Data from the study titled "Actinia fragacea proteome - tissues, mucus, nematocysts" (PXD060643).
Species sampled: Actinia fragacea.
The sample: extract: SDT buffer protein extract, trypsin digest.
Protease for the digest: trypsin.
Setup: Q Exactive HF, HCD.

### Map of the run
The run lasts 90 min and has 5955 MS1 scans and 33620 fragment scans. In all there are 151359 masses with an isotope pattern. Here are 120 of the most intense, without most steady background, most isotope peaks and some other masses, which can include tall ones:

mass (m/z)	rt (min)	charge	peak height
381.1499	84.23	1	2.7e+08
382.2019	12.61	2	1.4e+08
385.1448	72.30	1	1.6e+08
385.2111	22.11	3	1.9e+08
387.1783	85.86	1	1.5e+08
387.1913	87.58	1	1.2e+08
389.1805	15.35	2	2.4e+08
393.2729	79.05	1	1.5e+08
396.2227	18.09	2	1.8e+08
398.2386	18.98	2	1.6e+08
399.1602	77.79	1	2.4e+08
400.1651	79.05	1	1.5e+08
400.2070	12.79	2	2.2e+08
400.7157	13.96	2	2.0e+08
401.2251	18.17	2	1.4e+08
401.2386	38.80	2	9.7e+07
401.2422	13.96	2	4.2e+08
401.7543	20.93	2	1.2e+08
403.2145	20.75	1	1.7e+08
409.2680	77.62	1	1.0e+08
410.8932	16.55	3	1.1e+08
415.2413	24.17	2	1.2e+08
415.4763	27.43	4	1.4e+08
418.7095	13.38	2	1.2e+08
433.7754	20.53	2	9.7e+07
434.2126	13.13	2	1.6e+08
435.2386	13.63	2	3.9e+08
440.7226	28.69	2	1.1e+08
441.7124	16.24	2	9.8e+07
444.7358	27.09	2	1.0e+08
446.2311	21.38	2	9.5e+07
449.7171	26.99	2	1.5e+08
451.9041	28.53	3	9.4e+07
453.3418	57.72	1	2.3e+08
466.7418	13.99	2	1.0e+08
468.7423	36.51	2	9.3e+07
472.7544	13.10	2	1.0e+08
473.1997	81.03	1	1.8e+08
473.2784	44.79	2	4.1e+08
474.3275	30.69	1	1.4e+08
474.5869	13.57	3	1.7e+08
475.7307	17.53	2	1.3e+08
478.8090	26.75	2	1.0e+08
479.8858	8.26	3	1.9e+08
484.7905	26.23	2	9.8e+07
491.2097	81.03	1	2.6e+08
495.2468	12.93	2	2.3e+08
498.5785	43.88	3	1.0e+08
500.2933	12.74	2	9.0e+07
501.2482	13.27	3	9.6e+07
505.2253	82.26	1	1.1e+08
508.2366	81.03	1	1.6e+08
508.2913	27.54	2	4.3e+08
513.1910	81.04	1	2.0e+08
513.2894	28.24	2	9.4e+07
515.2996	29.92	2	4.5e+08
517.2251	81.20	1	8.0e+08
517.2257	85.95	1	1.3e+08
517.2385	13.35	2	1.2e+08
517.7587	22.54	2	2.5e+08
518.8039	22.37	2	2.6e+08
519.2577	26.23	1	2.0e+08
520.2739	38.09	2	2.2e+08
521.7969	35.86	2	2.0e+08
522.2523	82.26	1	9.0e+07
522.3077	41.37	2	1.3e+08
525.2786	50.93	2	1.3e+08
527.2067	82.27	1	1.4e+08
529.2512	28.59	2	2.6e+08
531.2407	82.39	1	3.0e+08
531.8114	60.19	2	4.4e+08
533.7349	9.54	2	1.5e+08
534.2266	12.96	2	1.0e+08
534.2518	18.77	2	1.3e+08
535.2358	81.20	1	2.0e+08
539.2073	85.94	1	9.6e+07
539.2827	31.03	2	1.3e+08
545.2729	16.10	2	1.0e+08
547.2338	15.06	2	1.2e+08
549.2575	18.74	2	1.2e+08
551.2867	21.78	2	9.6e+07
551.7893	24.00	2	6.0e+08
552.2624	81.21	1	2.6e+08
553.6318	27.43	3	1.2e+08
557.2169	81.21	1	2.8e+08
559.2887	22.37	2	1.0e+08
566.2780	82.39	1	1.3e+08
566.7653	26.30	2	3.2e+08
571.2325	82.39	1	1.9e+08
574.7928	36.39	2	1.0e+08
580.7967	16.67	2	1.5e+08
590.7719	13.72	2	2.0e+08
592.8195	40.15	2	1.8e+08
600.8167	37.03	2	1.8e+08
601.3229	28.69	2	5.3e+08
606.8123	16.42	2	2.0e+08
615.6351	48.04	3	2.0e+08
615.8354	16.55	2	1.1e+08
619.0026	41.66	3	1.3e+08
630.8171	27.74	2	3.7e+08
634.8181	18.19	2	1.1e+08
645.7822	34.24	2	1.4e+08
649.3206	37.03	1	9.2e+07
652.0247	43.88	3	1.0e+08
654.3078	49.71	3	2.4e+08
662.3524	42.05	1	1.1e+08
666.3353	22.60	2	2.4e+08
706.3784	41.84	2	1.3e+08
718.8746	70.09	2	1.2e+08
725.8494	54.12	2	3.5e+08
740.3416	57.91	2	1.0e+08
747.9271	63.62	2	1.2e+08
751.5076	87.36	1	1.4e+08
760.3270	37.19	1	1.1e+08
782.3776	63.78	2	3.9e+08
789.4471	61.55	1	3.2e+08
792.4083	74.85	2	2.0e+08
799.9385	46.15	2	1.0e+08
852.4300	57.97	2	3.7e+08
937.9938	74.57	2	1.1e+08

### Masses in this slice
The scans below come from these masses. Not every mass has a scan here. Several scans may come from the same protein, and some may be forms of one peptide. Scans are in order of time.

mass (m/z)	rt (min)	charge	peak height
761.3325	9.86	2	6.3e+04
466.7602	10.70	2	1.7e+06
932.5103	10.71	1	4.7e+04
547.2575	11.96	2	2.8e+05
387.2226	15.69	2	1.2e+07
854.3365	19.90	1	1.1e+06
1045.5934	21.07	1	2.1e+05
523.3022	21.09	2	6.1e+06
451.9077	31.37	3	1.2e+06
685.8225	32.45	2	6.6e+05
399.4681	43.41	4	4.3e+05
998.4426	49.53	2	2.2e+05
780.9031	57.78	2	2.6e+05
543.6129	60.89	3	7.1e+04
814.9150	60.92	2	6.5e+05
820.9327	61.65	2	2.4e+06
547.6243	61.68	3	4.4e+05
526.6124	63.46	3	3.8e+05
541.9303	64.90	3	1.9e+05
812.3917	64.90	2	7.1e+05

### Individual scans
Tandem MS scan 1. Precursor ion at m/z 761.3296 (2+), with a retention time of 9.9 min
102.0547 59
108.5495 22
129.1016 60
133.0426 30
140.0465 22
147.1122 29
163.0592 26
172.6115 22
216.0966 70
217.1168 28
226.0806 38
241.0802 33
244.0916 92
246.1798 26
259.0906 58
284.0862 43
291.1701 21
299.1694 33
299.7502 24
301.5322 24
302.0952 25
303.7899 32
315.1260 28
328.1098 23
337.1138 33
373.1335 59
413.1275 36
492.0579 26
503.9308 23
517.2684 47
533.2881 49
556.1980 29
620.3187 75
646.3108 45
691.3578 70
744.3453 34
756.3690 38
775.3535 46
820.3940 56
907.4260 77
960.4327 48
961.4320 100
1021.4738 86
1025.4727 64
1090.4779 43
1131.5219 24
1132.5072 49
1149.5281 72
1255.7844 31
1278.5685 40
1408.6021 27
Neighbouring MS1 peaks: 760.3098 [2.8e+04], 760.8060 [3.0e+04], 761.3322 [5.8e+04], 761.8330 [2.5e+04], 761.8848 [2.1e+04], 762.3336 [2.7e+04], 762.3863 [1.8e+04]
Fragment assignments: 147.1122 is y1 | 246.1798 is y2 | 533.2881 is y5 | 620.3187 is y6 | 691.3578 is y7 | 820.3940 is y8 | 907.4260 is y9 | 1021.4738 is y10 | 1149.5281 is y11 | 1278.5685 is y12 | 244.0916 is b2 | 373.1335 is b3 | 129.1016 is y1-H2O | 1131.5219 is y11-H2O | 1132.5072 is y11-NH3 | 226.0806 is b2-H2O | 216.0966 is a2 | 241.0802 is int. EE-H2O | 259.0906 is int. EE | 102.0547 is immonium E
Sequence: NEEQNSEASTGEVK
Est. probability: 0.90

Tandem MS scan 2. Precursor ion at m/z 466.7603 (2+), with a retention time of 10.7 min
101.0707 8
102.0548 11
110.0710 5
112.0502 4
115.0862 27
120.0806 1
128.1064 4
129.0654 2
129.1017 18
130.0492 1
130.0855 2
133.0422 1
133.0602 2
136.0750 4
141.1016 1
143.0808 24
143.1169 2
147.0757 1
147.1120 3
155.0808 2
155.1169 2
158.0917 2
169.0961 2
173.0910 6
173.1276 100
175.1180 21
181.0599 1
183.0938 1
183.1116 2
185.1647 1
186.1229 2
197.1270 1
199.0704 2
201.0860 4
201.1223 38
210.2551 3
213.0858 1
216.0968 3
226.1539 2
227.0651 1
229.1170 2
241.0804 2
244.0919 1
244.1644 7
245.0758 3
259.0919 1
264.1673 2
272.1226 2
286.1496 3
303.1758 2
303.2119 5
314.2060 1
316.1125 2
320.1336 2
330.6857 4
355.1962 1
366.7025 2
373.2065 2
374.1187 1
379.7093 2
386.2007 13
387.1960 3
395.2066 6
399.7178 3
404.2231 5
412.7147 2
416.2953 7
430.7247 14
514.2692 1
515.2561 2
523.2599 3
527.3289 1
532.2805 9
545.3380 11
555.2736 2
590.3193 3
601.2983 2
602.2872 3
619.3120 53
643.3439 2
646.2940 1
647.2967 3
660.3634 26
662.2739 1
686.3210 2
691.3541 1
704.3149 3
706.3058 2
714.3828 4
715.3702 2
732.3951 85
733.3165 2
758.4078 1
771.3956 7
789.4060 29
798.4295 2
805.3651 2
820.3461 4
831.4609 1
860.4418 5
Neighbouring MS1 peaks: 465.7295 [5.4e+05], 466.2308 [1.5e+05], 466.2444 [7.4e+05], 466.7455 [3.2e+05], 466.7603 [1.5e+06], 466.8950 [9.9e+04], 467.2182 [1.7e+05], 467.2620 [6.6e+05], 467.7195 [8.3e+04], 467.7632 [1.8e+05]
Fragment assignments: 175.1180 is y1 | 303.1758 is y2 | 404.2231 is y3 | 532.2805 is y4 | 619.3120 is y5 | 732.3951 is y6 | 366.7025 is y6++ | 831.4609 is y7 | 201.1223 is b2 | 314.2060 is b3 | 158.0917 is y1-NH3 | 286.1496 is y2-NH3 | 387.1960 is y3-NH3 | 514.2692 is y4-H2O | 515.2561 is y4-NH3 | 601.2983 is y5-H2O | 602.2872 is y5-NH3 | 714.3828 is y6-H2O | 715.3702 is y6-NH3 | 183.1116 is b2-H2O | 173.1276 is a2 | 216.0968 is int. SQ | 101.0707 is immonium Q
Sequence: TVISQTQR
Est. probability: 0.99

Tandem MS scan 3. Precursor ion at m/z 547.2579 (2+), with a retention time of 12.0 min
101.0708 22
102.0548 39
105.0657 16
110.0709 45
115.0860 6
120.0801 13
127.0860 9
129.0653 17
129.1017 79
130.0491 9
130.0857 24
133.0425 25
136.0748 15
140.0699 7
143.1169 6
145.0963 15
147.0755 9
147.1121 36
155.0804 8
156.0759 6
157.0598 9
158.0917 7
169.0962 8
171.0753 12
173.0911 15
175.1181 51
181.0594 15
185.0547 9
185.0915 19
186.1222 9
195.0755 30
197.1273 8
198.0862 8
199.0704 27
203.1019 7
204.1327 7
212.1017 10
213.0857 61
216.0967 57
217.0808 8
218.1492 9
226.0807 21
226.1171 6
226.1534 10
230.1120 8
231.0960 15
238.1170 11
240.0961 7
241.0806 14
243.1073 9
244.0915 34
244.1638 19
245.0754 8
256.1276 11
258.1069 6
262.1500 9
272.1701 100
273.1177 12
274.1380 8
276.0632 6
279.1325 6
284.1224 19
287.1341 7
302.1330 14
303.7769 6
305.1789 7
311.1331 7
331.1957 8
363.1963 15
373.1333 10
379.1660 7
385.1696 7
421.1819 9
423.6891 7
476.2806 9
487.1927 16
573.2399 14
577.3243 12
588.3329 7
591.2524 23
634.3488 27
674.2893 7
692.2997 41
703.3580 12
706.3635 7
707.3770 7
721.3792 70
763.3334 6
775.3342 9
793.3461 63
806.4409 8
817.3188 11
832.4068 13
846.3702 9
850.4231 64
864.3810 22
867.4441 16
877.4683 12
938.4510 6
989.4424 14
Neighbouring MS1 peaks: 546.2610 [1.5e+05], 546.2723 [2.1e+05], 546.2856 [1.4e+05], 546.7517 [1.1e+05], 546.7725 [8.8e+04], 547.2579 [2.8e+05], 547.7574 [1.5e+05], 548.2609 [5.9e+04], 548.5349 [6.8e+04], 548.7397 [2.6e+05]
Fragment assignments: 175.1181 is y1 | 262.1500 is y2 | 363.1963 is y3 | 476.2806 is y4 | 577.3243 is y5 | 634.3488 is y6 | 721.3792 is y7 | 850.4231 is y8 | 244.0915 is b2 | 373.1333 is b3 | 158.0917 is y1-NH3 | 832.4068 is y8-H2O | 226.0807 is b2-H2O | 216.0967 is a2 | 102.0548 is immonium E
Sequence: NEESGTLTSR
Est. probability: 0.99

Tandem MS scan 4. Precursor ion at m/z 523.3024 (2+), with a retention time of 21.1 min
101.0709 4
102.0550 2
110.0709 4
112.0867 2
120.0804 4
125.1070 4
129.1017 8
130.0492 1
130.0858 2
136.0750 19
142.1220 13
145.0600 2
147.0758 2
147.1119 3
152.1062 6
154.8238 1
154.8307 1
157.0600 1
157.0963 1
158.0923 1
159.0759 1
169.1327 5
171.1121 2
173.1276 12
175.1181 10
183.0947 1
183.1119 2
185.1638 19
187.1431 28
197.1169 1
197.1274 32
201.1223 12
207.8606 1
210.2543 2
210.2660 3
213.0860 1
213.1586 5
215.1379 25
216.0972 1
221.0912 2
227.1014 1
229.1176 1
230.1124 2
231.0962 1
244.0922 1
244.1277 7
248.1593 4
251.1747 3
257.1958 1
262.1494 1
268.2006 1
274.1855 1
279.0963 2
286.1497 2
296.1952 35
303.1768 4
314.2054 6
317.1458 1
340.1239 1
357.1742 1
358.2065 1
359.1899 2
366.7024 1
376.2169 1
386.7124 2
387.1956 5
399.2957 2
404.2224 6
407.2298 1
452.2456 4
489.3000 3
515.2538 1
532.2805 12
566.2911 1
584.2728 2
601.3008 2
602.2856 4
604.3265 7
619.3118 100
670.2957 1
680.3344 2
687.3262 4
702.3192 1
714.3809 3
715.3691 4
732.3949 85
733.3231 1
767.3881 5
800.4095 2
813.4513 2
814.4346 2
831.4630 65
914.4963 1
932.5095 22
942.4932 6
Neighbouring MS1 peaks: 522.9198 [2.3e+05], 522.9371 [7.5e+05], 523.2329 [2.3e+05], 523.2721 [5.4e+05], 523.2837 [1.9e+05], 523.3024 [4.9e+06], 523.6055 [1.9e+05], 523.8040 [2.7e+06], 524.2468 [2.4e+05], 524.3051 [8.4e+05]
Relative to scan 2, the neutral mass is about 113.08 Da heavier. The peaks in common include scan 2's y1, y2, y3, y4, y5, y6, y6++ and y7. Moved by the same mass: scan 2's b2 to 314.2054 (b3 here).
Fragment assignments: 175.1181 is y1 | 303.1768 is y2 | 404.2224 is y3 | 532.2805 is y4 | 619.3118 is y5 | 732.3949 is y6 | 366.7024 is y6++ | 831.4630 is y7 | 932.5095 is y8 | 215.1379 is b2 | 314.2054 is b3 | 158.0923 is y1-NH3 | 286.1497 is y2-NH3 | 387.1956 is y3-NH3 | 515.2538 is y4-NH3 | 601.3008 is y5-H2O | 602.2856 is y5-NH3 | 714.3809 is y6-H2O | 715.3691 is y6-NH3 | 813.4513 is y7-H2O | 814.4346 is y7-NH3 | 407.2298 is y7-H2O++ | 914.4963 is y8-H2O | 197.1274 is b2-H2O | 296.1952 is b3-H2O | 187.1431 is a2 | 173.1276 is int. TV-CO | 183.1119 is int. TV-H2O | 185.1638 is int. VI-CO | 201.1223 is int. TV | 213.1586 is int. VI | 216.0972 is int. SQ | 230.1124 is int. QT | 317.1458 is int. SQT | 101.0709 is immonium Q | 112.0867 is immonium R-NH3
Sequence: LTVISQTQR
Est. probability: 0.99

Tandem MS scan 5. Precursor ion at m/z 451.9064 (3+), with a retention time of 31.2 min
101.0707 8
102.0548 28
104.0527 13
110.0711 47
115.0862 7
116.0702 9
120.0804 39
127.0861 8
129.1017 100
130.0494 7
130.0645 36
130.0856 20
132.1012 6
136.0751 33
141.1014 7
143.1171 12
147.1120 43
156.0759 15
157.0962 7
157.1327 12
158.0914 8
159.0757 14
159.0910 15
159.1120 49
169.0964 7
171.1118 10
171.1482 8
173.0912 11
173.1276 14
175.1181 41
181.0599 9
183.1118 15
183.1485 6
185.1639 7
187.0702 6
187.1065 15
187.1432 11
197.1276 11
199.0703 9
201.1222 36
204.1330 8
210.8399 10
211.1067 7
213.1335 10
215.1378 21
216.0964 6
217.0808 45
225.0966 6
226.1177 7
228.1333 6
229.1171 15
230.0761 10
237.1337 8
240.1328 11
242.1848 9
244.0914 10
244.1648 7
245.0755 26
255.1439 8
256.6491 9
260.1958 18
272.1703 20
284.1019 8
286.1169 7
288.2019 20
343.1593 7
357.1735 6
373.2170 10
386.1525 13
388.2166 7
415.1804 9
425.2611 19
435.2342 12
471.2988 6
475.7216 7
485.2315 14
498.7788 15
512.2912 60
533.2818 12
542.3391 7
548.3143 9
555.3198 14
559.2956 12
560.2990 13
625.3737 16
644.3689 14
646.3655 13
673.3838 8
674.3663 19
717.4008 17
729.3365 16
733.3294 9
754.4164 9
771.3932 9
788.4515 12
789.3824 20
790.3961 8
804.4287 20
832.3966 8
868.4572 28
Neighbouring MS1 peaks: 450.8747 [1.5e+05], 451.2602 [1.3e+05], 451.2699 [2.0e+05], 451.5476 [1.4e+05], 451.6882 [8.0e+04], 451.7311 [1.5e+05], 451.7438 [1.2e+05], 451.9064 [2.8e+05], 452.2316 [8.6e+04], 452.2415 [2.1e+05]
Fragment assignments: 175.1181 is y1 | 288.2019 is y2 | 425.2611 is y3 | 213.1335 is y3++ | 512.2912 is y4 | 256.6491 is y4++ | 625.3737 is y5 | 754.4164 is y6 | 868.4572 is y7 | 498.7788 is y8++ | 555.3198 is y9++ | 245.0755 is b2 | 729.3365 is b6 | 158.0914 is y1-NH3 | 217.0808 is a2 | 357.1735 is int. NEL | 102.0548 is immonium E | 110.0711 is immonium H
Sequence: DELKNELSHLR
Est. probability: 0.99

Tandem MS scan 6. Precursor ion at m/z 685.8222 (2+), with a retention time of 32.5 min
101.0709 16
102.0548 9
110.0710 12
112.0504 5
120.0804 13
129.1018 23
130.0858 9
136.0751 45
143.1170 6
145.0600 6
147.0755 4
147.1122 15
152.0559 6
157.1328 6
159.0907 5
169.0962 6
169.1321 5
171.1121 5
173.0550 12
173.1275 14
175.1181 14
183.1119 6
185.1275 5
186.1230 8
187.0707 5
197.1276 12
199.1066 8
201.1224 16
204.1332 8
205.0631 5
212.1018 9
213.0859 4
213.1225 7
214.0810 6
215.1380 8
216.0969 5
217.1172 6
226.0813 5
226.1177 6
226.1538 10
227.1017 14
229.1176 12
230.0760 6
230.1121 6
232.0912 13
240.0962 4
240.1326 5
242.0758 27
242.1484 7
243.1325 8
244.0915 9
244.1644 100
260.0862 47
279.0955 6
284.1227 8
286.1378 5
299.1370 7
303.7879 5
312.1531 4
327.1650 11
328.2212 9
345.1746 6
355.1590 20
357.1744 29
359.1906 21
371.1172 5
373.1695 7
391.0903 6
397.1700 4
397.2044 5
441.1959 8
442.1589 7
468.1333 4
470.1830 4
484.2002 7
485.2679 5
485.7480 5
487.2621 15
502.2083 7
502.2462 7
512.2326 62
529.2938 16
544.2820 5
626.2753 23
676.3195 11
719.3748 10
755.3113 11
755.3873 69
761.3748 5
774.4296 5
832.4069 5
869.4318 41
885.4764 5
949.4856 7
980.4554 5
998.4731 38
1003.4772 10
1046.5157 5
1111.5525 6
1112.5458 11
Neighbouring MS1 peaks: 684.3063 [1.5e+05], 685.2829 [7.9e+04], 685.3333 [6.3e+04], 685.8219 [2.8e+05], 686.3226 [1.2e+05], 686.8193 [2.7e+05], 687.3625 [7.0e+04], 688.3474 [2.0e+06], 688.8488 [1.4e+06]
Fragment assignments: 147.1122 is y1 | 244.1644 is y2 | 359.1906 is y3 | 529.2938 is y5 | 755.3873 is y7 | 869.4318 is y8 | 998.4731 is y9 | 1111.5525 is y10 | 173.0550 is b2 | 260.0862 is b3 | 373.1695 is b4 | 502.2083 is b5 | 129.1018 is y1-H2O | 130.0858 is y1-NH3 | 226.1538 is y2-H2O | 980.4554 is y9-H2O | 242.0758 is b3-H2O | 355.1590 is b4-H2O | 484.2002 is b5-H2O | 145.0600 is a2 | 232.0912 is a3 | 345.1746 is a4 | 284.1227 is int. PEG | 286.1378 is int. GID | 357.1744 is int. IEN | 397.2044 is int. PEGI | 470.1830 is int. ENPE | 512.2326 is int. PEGID | 102.0548 is immonium E
Sequence: DGSIENPEGIDPK
Est. probability: 0.99

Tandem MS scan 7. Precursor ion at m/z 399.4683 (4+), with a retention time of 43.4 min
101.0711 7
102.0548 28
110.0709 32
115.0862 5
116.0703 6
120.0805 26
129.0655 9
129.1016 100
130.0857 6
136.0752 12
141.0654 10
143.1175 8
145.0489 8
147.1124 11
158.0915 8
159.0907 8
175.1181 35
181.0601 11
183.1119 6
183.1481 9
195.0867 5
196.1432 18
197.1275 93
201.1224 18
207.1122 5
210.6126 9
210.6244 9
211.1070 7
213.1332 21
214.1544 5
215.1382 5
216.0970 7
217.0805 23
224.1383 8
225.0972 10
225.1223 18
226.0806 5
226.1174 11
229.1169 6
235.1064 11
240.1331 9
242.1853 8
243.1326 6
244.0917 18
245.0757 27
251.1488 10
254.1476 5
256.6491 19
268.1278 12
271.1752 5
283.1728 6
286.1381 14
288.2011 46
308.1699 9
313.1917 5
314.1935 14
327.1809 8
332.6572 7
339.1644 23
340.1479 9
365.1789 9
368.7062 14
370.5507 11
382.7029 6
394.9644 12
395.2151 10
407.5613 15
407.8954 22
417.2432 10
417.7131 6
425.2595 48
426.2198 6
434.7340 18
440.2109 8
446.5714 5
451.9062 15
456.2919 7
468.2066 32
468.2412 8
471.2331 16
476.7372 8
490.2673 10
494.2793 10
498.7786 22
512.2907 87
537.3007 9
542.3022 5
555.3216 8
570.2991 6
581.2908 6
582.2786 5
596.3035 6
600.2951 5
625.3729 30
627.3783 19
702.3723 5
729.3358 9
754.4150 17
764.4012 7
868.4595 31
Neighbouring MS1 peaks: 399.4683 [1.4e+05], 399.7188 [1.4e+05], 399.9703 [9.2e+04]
Against scan 5, this peptide measures about 241.15 Da heavier. Recurring here: that scan's y3++, y4, y4++, y5, y6, y7, y8++ and y9++.
Fragment assignments: 175.1181 is y1 | 288.2011 is y2 | 425.2595 is y3 | 213.1332 is y3++ | 512.2907 is y4 | 256.6491 is y4++ | 625.3729 is y5 | 313.1917 is y5++ | 754.4150 is y6 | 868.4595 is y7 | 434.7340 is y7++ | 498.7786 is y8++ | 555.3216 is y9++ | 370.5507 is y9+++ | 451.9062 is y11+++ | 158.0915 is y1-NH3 | 271.1752 is y2-NH3 | 494.2793 is y4-H2O | 368.7062 is y6-H2O++ | 426.2198 is y7-NH3++ | 490.2673 is y8-NH3++ | 224.1383 is b2-H2O | 225.1223 is b2-NH3 | 339.1644 is b3-H2O | 340.1479 is b3-NH3 | 468.2066 is b4-H2O | 581.2908 is b5-H2O | 582.2786 is b5-NH3 | 476.7372 is b8-H2O++ | 101.0711 is a1 | 214.1544 is a2 | 394.9644 is prec-H2O++++ | 183.1119 is int. LS-H2O | 201.1224 is int. LS | 215.1382 is int. EL-CO | 216.0970 is int. NE-CO | 217.0805 is int. DE-CO | 225.0972 is int. SH | 226.0806 is int. NE-H2O | 229.1169 is int. LD | 242.1853 is int. LK | 243.1326 is int. EL | 244.0917 is int. NE | 245.0757 is int. DE | 251.1488 is int. HL | 102.0548 is immonium E | 110.0709 is immonium H | 395.2151 is prec-H2O++++ 13C
Sequence: QLDELKNELSHLR
Est. probability: 0.99

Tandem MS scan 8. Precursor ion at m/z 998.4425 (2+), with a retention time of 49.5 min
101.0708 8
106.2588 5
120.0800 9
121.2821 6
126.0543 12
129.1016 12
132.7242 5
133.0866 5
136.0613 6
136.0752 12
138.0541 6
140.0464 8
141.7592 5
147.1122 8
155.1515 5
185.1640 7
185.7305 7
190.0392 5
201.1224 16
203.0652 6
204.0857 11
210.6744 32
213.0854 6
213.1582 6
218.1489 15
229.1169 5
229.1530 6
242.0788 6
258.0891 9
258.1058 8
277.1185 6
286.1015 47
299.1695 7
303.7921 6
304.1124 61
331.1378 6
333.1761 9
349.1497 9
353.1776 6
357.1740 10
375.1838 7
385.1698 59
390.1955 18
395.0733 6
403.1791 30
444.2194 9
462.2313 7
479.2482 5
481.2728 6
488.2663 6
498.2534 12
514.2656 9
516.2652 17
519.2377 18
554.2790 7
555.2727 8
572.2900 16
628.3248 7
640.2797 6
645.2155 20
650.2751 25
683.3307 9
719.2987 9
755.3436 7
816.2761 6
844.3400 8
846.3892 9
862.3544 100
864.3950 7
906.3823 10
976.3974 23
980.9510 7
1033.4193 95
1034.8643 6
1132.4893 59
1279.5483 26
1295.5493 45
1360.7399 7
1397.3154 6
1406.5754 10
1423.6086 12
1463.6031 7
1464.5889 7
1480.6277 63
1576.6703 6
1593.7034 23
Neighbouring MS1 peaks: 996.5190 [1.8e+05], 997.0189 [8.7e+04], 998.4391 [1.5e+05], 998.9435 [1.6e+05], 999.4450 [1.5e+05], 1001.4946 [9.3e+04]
Fragment assignments: 147.1122 is y1 | 218.1489 is y2 | 333.1761 is y3 | 390.1955 is y4 | 519.2377 is y5 | 650.2751 is y6 | 862.3544 is y8 | 976.3974 is y9 | 1033.4193 is y10 | 1132.4893 is y11 | 1295.5493 is y12 | 1423.6086 is y13 | 1480.6277 is y14 | 1593.7034 is y15 | 203.0652 is b2 | 304.1124 is b3 | 403.1791 is b4 | 516.2652 is b5 | 129.1016 is y1-H2O | 201.1224 is y2-NH3 | 844.3400 is y8-H2O | 1406.5754 is y13-NH3 | 1463.6031 is y14-NH3 | 286.1015 is b3-H2O | 385.1698 is b4-H2O | 498.2534 is b5-H2O | 555.2727 is b6-H2O | 683.3307 is b7-H2O | 846.3892 is b8-H2O | 375.1838 is a4 | 488.2663 is a5 | 185.1640 is int. VL-CO | 213.0854 is int. PD | 213.1582 is int. VL | 299.1695 is int. LGQ | 349.1497 is int. GQY | 462.2313 is int. LGQY | 645.2155 is int. PDMEGD | 101.0708 is immonium Q | 136.0752 is immonium Y
Sequence: SDTVLGQYVGNPDMEGDAK
Est. probability: 0.90

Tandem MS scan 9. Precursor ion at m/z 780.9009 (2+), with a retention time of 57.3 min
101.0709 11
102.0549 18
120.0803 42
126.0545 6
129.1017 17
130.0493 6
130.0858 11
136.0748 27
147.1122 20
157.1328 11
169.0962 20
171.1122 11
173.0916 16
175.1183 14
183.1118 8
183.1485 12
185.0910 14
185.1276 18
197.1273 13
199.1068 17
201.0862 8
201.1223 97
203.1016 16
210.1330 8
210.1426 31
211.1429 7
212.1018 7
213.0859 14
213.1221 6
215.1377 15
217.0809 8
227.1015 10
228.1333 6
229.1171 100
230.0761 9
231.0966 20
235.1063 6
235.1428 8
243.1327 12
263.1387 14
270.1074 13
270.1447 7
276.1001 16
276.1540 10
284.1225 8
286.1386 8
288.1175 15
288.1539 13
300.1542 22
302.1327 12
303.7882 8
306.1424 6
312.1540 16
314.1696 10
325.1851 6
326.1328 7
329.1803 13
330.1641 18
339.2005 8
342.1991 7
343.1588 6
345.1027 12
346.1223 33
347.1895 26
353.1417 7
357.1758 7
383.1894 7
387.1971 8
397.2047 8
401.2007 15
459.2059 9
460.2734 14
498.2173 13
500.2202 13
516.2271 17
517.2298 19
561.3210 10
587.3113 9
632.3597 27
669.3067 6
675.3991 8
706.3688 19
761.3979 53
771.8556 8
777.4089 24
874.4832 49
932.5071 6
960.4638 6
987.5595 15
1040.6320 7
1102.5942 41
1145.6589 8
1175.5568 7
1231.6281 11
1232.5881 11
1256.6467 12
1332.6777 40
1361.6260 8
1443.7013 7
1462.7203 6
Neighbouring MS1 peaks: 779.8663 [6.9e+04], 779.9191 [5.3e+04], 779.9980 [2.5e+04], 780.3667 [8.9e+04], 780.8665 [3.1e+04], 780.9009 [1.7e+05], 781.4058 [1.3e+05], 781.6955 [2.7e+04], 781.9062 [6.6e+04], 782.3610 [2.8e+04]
Fragment assignments: 147.1122 is y1 | 276.1540 is y2 | 347.1895 is y3 | 460.2734 is y4 | 561.3210 is y5 | 632.3597 is y6 | 761.3979 is y7 | 874.4832 is y8 | 987.5595 is y9 | 1102.5942 is y10 | 1231.6281 is y11 | 1332.6777 is y12 | 229.1171 is b2 | 330.1641 is b3 | 459.2059 is b4 | 129.1017 is y1-H2O | 130.0858 is y1-NH3 | 329.1803 is y3-H2O | 1443.7013 is y13-H2O | 312.1540 is b3-H2O | 669.3067 is b6-H2O | 201.1223 is a2 | 284.1225 is int. EAT-H2O | 302.1327 is int. EAT | 314.1696 is int. LEA | 342.1991 is int. DLL | 346.1223 is int. TED | 102.0549 is immonium E
Sequence: VETEDLLEATIAEK
Est. probability: 0.99

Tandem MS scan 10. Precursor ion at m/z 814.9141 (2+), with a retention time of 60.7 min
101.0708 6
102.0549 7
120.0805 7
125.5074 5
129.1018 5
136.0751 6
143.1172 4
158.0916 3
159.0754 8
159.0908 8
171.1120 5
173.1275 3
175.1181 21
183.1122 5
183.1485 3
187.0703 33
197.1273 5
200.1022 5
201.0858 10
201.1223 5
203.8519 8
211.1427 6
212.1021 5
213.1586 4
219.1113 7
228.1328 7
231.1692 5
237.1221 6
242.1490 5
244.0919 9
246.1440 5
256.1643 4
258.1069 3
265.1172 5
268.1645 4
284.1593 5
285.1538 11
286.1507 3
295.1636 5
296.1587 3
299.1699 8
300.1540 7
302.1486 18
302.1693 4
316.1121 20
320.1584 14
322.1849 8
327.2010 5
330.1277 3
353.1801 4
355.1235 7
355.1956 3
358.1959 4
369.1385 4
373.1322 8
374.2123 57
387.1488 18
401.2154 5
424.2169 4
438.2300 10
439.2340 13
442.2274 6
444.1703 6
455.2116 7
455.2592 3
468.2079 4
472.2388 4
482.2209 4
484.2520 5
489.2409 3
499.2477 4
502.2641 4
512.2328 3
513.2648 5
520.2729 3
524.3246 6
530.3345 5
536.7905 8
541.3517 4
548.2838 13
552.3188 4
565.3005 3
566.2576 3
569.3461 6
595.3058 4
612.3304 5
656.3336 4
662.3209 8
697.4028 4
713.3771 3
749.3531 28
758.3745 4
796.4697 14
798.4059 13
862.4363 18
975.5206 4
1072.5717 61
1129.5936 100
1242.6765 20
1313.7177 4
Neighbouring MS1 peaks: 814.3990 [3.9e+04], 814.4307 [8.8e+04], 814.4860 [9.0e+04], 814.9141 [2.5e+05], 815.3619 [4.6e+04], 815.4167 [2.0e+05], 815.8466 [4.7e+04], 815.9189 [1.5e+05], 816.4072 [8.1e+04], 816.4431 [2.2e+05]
Fragment assignments: 175.1181 is y1 | 322.1849 is y2 | 548.2838 is y4 | 662.3209 is y5 | 749.3531 is y6 | 862.4363 is y7 | 975.5206 is y8 | 1072.5717 is y9 | 536.7905 is y9++ | 1129.5936 is y10 | 565.3005 is y10++ | 1242.6765 is y11 | 1313.7177 is y12 | 187.0703 is b2 | 316.1121 is b3 | 387.1488 is b4 | 158.0916 is y1-NH3 | 369.1385 is b4-H2O | 482.2209 is b5-H2O | 159.0754 is a2 | 143.1172 is int. LG-CO | 171.1120 is int. LG | 173.1275 is int. LS-CO | 183.1122 is int. LS-H2O | 183.1485 is int. PL-CO | 201.0858 is int. EA | 201.1223 is int. LS | 211.1427 is int. PL | 212.1021 is int. NP | 242.1490 is int. ALG | 268.1645 is int. LGP | 330.1277 is int. EEA | 102.0549 is immonium E | 120.0805 is immonium F
Sequence: GEEALGPLLSNPEFR
Est. probability: 0.99

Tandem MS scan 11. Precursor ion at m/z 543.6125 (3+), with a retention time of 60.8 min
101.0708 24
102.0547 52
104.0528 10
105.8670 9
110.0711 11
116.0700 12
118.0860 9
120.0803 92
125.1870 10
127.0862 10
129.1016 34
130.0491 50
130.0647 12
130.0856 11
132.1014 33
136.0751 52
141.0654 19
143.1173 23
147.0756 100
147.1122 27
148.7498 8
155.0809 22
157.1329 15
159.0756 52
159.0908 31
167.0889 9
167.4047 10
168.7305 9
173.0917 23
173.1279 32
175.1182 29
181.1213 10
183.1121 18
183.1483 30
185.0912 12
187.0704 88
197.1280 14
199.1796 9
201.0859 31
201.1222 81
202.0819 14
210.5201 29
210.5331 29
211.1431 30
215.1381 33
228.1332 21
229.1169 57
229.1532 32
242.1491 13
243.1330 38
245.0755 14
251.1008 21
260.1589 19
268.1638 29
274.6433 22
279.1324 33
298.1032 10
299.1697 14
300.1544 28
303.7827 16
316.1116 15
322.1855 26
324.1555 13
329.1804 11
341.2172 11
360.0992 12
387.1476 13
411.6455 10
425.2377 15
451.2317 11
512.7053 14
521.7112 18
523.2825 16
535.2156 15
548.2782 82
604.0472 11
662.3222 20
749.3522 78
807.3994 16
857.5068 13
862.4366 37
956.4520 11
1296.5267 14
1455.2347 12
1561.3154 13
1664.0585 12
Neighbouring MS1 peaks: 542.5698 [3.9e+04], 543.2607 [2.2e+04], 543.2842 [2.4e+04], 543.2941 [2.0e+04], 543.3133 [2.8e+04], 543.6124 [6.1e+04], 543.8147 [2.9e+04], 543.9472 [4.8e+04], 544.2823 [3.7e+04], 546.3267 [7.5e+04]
The same neutral mass as scan 10, at another charge and at about the same time. Shared peaks include scan 10's b3, b4, y1, y2, y4, y5, y6 and y7.
Fragment assignments: 175.1182 is y1 | 322.1855 is y2 | 451.2317 is y3 | 548.2782 is y4 | 274.6433 is y4++ | 662.3222 is y5 | 749.3522 is y6 | 862.4366 is y7 | 187.0704 is b2 | 316.1116 is b3 | 387.1476 is b4 | 298.1032 is b3-H2O | 159.0756 is a2 | 242.1491 is int. ALG | 268.1638 is int. LGP | 102.0547 is immonium E | 120.0803 is immonium F
Sequence: GEEALGPLLSNPEFR
Est. probability: 0.99

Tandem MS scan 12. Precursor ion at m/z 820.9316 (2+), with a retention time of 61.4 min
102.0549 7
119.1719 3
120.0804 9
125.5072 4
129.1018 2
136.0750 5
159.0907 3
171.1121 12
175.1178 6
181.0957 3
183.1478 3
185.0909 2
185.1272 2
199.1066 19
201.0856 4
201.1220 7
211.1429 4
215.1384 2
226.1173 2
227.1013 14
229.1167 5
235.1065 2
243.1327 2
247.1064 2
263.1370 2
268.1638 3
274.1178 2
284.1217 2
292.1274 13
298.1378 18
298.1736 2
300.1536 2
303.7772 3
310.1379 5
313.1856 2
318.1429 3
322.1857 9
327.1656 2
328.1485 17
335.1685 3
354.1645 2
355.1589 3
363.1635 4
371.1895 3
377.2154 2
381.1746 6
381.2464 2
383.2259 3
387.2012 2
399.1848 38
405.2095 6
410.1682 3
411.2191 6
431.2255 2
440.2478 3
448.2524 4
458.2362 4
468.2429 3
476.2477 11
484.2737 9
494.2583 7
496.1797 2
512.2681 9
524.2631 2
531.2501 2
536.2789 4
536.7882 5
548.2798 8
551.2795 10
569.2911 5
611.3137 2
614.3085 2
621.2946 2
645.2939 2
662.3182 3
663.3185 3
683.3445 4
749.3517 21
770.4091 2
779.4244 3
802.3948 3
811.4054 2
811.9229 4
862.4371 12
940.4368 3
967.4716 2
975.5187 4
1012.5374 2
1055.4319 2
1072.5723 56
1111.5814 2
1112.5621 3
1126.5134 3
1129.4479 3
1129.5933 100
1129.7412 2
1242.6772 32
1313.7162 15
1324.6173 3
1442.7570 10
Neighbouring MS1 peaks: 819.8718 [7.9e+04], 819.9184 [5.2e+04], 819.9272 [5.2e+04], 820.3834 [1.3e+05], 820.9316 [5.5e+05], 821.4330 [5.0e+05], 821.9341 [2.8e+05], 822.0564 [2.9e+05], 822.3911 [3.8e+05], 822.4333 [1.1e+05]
Fragment assignments: 175.1178 is y1 | 322.1857 is y2 | 548.2798 is y4 | 662.3182 is y5 | 749.3517 is y6 | 862.4371 is y7 | 975.5187 is y8 | 1072.5723 is y9 | 536.7882 is y9++ | 1129.5933 is y10 | 1242.6772 is y11 | 1313.7162 is y12 | 1442.7570 is y13 | 770.4091 is y14++ | 199.1066 is b2 | 328.1485 is b3 | 399.1848 is b4 | 512.2681 is b5 | 569.2911 is b6 | 779.4244 is b8 | 531.2501 is y4-NH3 | 645.2939 is y5-NH3 | 1111.5814 is y10-H2O | 1112.5621 is y10-NH3 | 181.0957 is b2-H2O | 310.1379 is b3-H2O | 381.1746 is b4-H2O | 494.2583 is b5-H2O | 551.2795 is b6-H2O | 171.1121 is a2 | 300.1536 is a3 | 371.1895 is a4 | 484.2737 is a5 | 811.9229 is prec-H2O++ | 183.1478 is int. PL-CO | 185.1272 is int. AL | 201.0856 is int. EA | 201.1220 is int. LS | 211.1429 is int. PL | 227.1013 is int. PE | 268.1638 is int. LGP | 298.1378 is int. PEA | 381.2464 is int. LGPL | 411.2191 is int. PEAL | 468.2429 is int. PEALG | 102.0549 is immonium E | 120.0804 is immonium F
Sequence: TPEALGPLLSNPEFR
Est. probability: 0.99

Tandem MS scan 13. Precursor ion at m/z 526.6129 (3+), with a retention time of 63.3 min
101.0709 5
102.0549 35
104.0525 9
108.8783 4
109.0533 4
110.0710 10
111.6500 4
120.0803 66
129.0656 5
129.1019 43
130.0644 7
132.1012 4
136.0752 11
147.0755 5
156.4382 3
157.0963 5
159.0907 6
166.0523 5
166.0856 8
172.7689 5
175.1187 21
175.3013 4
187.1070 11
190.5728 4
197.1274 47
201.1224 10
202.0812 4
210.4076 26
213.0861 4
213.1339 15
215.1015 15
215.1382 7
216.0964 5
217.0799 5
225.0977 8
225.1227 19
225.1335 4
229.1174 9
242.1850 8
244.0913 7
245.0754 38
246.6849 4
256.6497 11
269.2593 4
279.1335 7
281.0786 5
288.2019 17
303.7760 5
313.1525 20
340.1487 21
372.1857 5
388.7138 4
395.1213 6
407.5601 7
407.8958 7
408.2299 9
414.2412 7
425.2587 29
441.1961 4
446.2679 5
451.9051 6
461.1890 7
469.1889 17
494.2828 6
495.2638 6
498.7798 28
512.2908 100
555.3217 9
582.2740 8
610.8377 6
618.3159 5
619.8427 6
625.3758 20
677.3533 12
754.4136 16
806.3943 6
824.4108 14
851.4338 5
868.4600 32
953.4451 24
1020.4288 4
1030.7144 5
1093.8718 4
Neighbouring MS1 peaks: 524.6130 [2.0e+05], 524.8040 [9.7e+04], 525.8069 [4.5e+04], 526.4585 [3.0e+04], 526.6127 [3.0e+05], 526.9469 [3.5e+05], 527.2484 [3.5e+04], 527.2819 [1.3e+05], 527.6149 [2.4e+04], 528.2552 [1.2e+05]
Relative to scan 7, this peptide measures about 17.03 Da lighter. Shared peaks include scan 7's y4, y4++, y5, y6, y7, y8++, y9++ and y11+++.
Fragment assignments: 175.1187 is y1 | 288.2019 is y2 | 425.2587 is y3 | 213.1339 is y3++ | 512.2908 is y4 | 256.6497 is y4++ | 625.3758 is y5 | 754.4136 is y6 | 868.4600 is y7 | 498.7798 is y8++ | 555.3217 is y9++ | 619.8427 is y10++ | 677.3533 is y11++ | 451.9051 is y11+++ | 225.1227 is b2 | 340.1487 is b3 | 469.1889 is b4 | 582.2740 is b5 | 824.4108 is b7 | 953.4451 is b8 | 408.2299 is y3-NH3 | 494.2828 is y4-H2O | 495.2638 is y4-NH3 | 851.4338 is y7-NH3 | 610.8377 is y10-H2O++ | 806.3943 is b7-H2O | 197.1274 is a2 | 441.1961 is a4 | 201.1224 is int. LS | 216.0964 is int. NE-CO | 217.0799 is int. DE-CO | 225.0977 is int. SH | 229.1174 is int. LD | 242.1850 is int. LK | 244.0913 is int. NE | 245.0754 is int. DE | 372.1857 is int. KNE | 101.0709 is immonium Q | 102.0549 is immonium E | 110.0710 is immonium H
Sequence: [-17.0265]-QLDELKNELSHLR
Est. probability: 0.99

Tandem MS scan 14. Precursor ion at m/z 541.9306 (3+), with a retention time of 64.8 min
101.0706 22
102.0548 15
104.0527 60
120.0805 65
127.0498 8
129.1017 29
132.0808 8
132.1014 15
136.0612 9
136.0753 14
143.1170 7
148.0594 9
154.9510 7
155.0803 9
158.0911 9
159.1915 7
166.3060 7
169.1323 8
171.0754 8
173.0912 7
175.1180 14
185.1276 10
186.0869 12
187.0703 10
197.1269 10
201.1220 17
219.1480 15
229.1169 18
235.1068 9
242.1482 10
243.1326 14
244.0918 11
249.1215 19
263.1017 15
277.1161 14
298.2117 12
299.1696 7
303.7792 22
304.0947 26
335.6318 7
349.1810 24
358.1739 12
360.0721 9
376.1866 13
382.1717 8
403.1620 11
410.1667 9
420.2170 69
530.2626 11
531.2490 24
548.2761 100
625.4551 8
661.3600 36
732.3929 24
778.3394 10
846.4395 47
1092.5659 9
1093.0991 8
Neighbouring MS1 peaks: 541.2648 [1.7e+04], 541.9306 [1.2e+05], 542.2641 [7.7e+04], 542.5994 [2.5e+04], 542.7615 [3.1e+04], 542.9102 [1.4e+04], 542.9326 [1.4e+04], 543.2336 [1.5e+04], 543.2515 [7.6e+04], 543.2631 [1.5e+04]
Fragment assignments: 175.1180 is y1 | 349.1810 is y3 | 420.2170 is y4 | 548.2761 is y5 | 661.3600 is y6 | 732.3929 is y7 | 846.4395 is y8 | 1092.5659 is y10 | 304.0947 is b3 | 403.1620 is b4 | 778.3394 is b7 | 158.0911 is y1-NH3 | 530.2626 is y5-H2O | 531.2490 is y5-NH3 | 185.1276 is int. AL | 186.0869 is int. NA | 201.1220 is int. VE-CO | 229.1169 is int. VE | 242.1482 is int. LQ | 249.1215 is int. EF-CO | 277.1161 is int. EF | 299.1696 is int. NAL | 358.1739 is int. VEF-H2O | 376.1866 is int. VEF | 101.0706 is immonium Q | 102.0548 is immonium E | 104.0527 is immonium M | 120.0805 is immonium F
Sequence: GDMVEFVNALQASSR
Est. probability: 0.99

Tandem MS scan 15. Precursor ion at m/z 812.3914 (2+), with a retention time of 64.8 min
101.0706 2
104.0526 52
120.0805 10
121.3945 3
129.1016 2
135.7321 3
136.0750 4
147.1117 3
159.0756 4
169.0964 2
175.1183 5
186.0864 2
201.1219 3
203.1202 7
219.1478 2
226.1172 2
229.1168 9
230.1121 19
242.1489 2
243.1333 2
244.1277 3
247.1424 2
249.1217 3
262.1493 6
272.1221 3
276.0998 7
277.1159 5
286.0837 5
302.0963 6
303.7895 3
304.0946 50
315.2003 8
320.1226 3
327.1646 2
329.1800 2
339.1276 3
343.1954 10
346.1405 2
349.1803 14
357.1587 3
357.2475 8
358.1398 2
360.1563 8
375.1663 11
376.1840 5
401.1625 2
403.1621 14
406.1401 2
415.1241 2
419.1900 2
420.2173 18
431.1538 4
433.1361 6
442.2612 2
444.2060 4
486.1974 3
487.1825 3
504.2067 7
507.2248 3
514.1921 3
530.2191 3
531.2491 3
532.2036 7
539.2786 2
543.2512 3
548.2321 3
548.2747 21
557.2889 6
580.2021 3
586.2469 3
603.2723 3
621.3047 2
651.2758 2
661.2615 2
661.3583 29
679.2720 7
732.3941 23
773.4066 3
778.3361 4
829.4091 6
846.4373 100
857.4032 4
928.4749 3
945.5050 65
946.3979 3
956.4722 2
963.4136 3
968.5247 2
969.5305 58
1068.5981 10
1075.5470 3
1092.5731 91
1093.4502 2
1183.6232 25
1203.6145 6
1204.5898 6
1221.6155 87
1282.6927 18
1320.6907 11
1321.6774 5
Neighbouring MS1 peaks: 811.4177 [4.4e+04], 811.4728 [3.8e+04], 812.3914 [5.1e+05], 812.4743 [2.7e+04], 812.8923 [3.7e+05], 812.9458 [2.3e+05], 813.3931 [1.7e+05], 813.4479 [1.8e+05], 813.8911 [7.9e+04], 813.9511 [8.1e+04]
The same neutral mass as scan 14, in a different charge state and at about the same time. The peaks in common include scan 14's y1, y3, y4, y5, y6, y7, y8 and y10.
Fragment assignments: 175.1183 is y1 | 262.1493 is y2 | 349.1803 is y3 | 420.2173 is y4 | 548.2747 is y5 | 661.3583 is y6 | 732.3941 is y7 | 846.4373 is y8 | 945.5050 is y9 | 1092.5731 is y10 | 1221.6155 is y11 | 1320.6907 is y12 | 304.0946 is b3 | 403.1621 is b4 | 532.2036 is b5 | 679.2720 is b6 | 778.3361 is b7 | 963.4136 is b9 | 531.2491 is y5-NH3 | 829.4091 is y8-NH3 | 928.4749 is y9-NH3 | 1075.5470 is y10-NH3 | 1203.6145 is y11-H2O | 1204.5898 is y11-NH3 | 286.0837 is b3-H2O | 514.1921 is b5-H2O | 661.2615 is b6-H2O | 946.3979 is b9-NH3 | 276.0998 is a3 | 375.1663 is a4 | 504.2067 is a5 | 651.2758 is a6 | 186.0864 is int. NA | 201.1219 is int. VE-CO | 219.1478 is int. FV-CO | 229.1168 is int. VE | 242.1489 is int. LQ | 247.1424 is int. FV | 249.1217 is int. EF-CO | 277.1159 is int. EF | 346.1405 is int. DMV | 360.1563 is int. MVE | 376.1840 is int. VEF | 507.2248 is int. MVEF | 101.0706 is immonium Q | 104.0526 is immonium M | 120.0805 is immonium F
Sequence: GDMVEFVNALQASSR
Est. probability: 0.99
Apparently also in the isolation window: TGAIVDVPVGEELLGR, 2+, precursor 812.95. Ions: 159.0756 is b2 | 230.1121 is b3 | 343.1954 is b4 | 442.2612 is b5 | 557.2889 is b6 | 773.4066 is y7 | 969.5305 is y9 | 1068.5981 is y10 | 1183.6232 is y11 | 1282.6927 is y12

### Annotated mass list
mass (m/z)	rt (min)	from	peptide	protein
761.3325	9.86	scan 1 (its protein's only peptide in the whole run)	NEEQNSEASTGEVK	Polyglutamine-binding protein 1 (A0A6P8HZD2) (rests on one peptide)
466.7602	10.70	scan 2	TVISQTQR	Large ribosomal subunit protein uL29 (A0A6P8I0W4)
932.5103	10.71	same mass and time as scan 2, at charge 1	TVISQTQR	Large ribosomal subunit protein uL29 (A0A6P8I0W4)
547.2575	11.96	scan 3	NEESGTLTSR	CAP-Gly domain-containing linker protein 1-like (A0A6P8I5A1)
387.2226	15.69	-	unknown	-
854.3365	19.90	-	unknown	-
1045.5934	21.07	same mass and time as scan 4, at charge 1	LTVISQTQR	Large ribosomal subunit protein uL29 (A0A6P8I0W4)
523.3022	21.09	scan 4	LTVISQTQR	Large ribosomal subunit protein uL29 (A0A6P8I0W4)
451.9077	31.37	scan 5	DELKNELSHLR	Large ribosomal subunit protein uL29 (A0A6P8I0W4)
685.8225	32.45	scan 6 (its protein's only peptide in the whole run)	DGSIENPEGIDPK	Glutamate dehydrogenase (A0A6P8ICS6) (rests on one peptide)
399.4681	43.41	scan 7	QLDELKNELSHLR	Large ribosomal subunit protein uL29 (A0A6P8I0W4)
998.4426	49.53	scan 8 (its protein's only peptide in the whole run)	SDTVLGQYVGNPDMEGDAK	Glucose-6-phosphate 1-dehydrogenase (A0A6P8HAY2) (rests on one peptide)
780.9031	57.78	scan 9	VETEDLLEATIAEK	CAP-Gly domain-containing linker protein 1-like (A0A6P8I5A1)
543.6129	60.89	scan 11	GEEALGPLLSNPEFR	a variant or close relative of Proteasomal ubiquitin receptor ADRM1-A-like isoform X1 (A0A6P8HFS6)
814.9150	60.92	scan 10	GEEALGPLLSNPEFR	a variant or close relative of Proteasomal ubiquitin receptor ADRM1-A-like isoform X1 (A0A6P8HFS6)
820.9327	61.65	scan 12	TPEALGPLLSNPEFR	Proteasomal ubiquitin receptor ADRM1-A-like isoform X1 (A0A6P8HFS6)
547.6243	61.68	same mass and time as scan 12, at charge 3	TPEALGPLLSNPEFR	Proteasomal ubiquitin receptor ADRM1-A-like isoform X1 (A0A6P8HFS6)
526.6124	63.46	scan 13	[-17.0265]-QLDELKNELSHLR	Large ribosomal subunit protein uL29 (A0A6P8I0W4)
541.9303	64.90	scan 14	GDMVEFVNALQASSR	Proteasomal ubiquitin receptor ADRM1-A-like isoform X1 (A0A6P8HFS6)
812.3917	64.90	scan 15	GDMVEFVNALQASSR	Proteasomal ubiquitin receptor ADRM1-A-like isoform X1 (A0A6P8HFS6)

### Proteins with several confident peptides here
- Scans 2, 4, 5, 7 and 13: 4 peptides of Large ribosomal subunit protein uL29 (LOC116294964, A0A6P8I0W4, Actinia tenebrosa). These scans cover residues 20-32 and 58-66 of its 123 residues.
- Scans 3 and 9: 2 peptides of CAP-Gly domain-containing linker protein 1-like (LOC116296118, A0A6P8I5A1, Actinia tenebrosa). These scans cover residues 821-830 and 1295-1308 of its 1427 residues.
- Scans 10, 11, 12, 14 and 15: 3 peptides of Proteasomal ubiquitin receptor ADRM1-A-like isoform X1 (LOC116292149, A0A6P8HFS6, Actinia tenebrosa) or of its close relatives.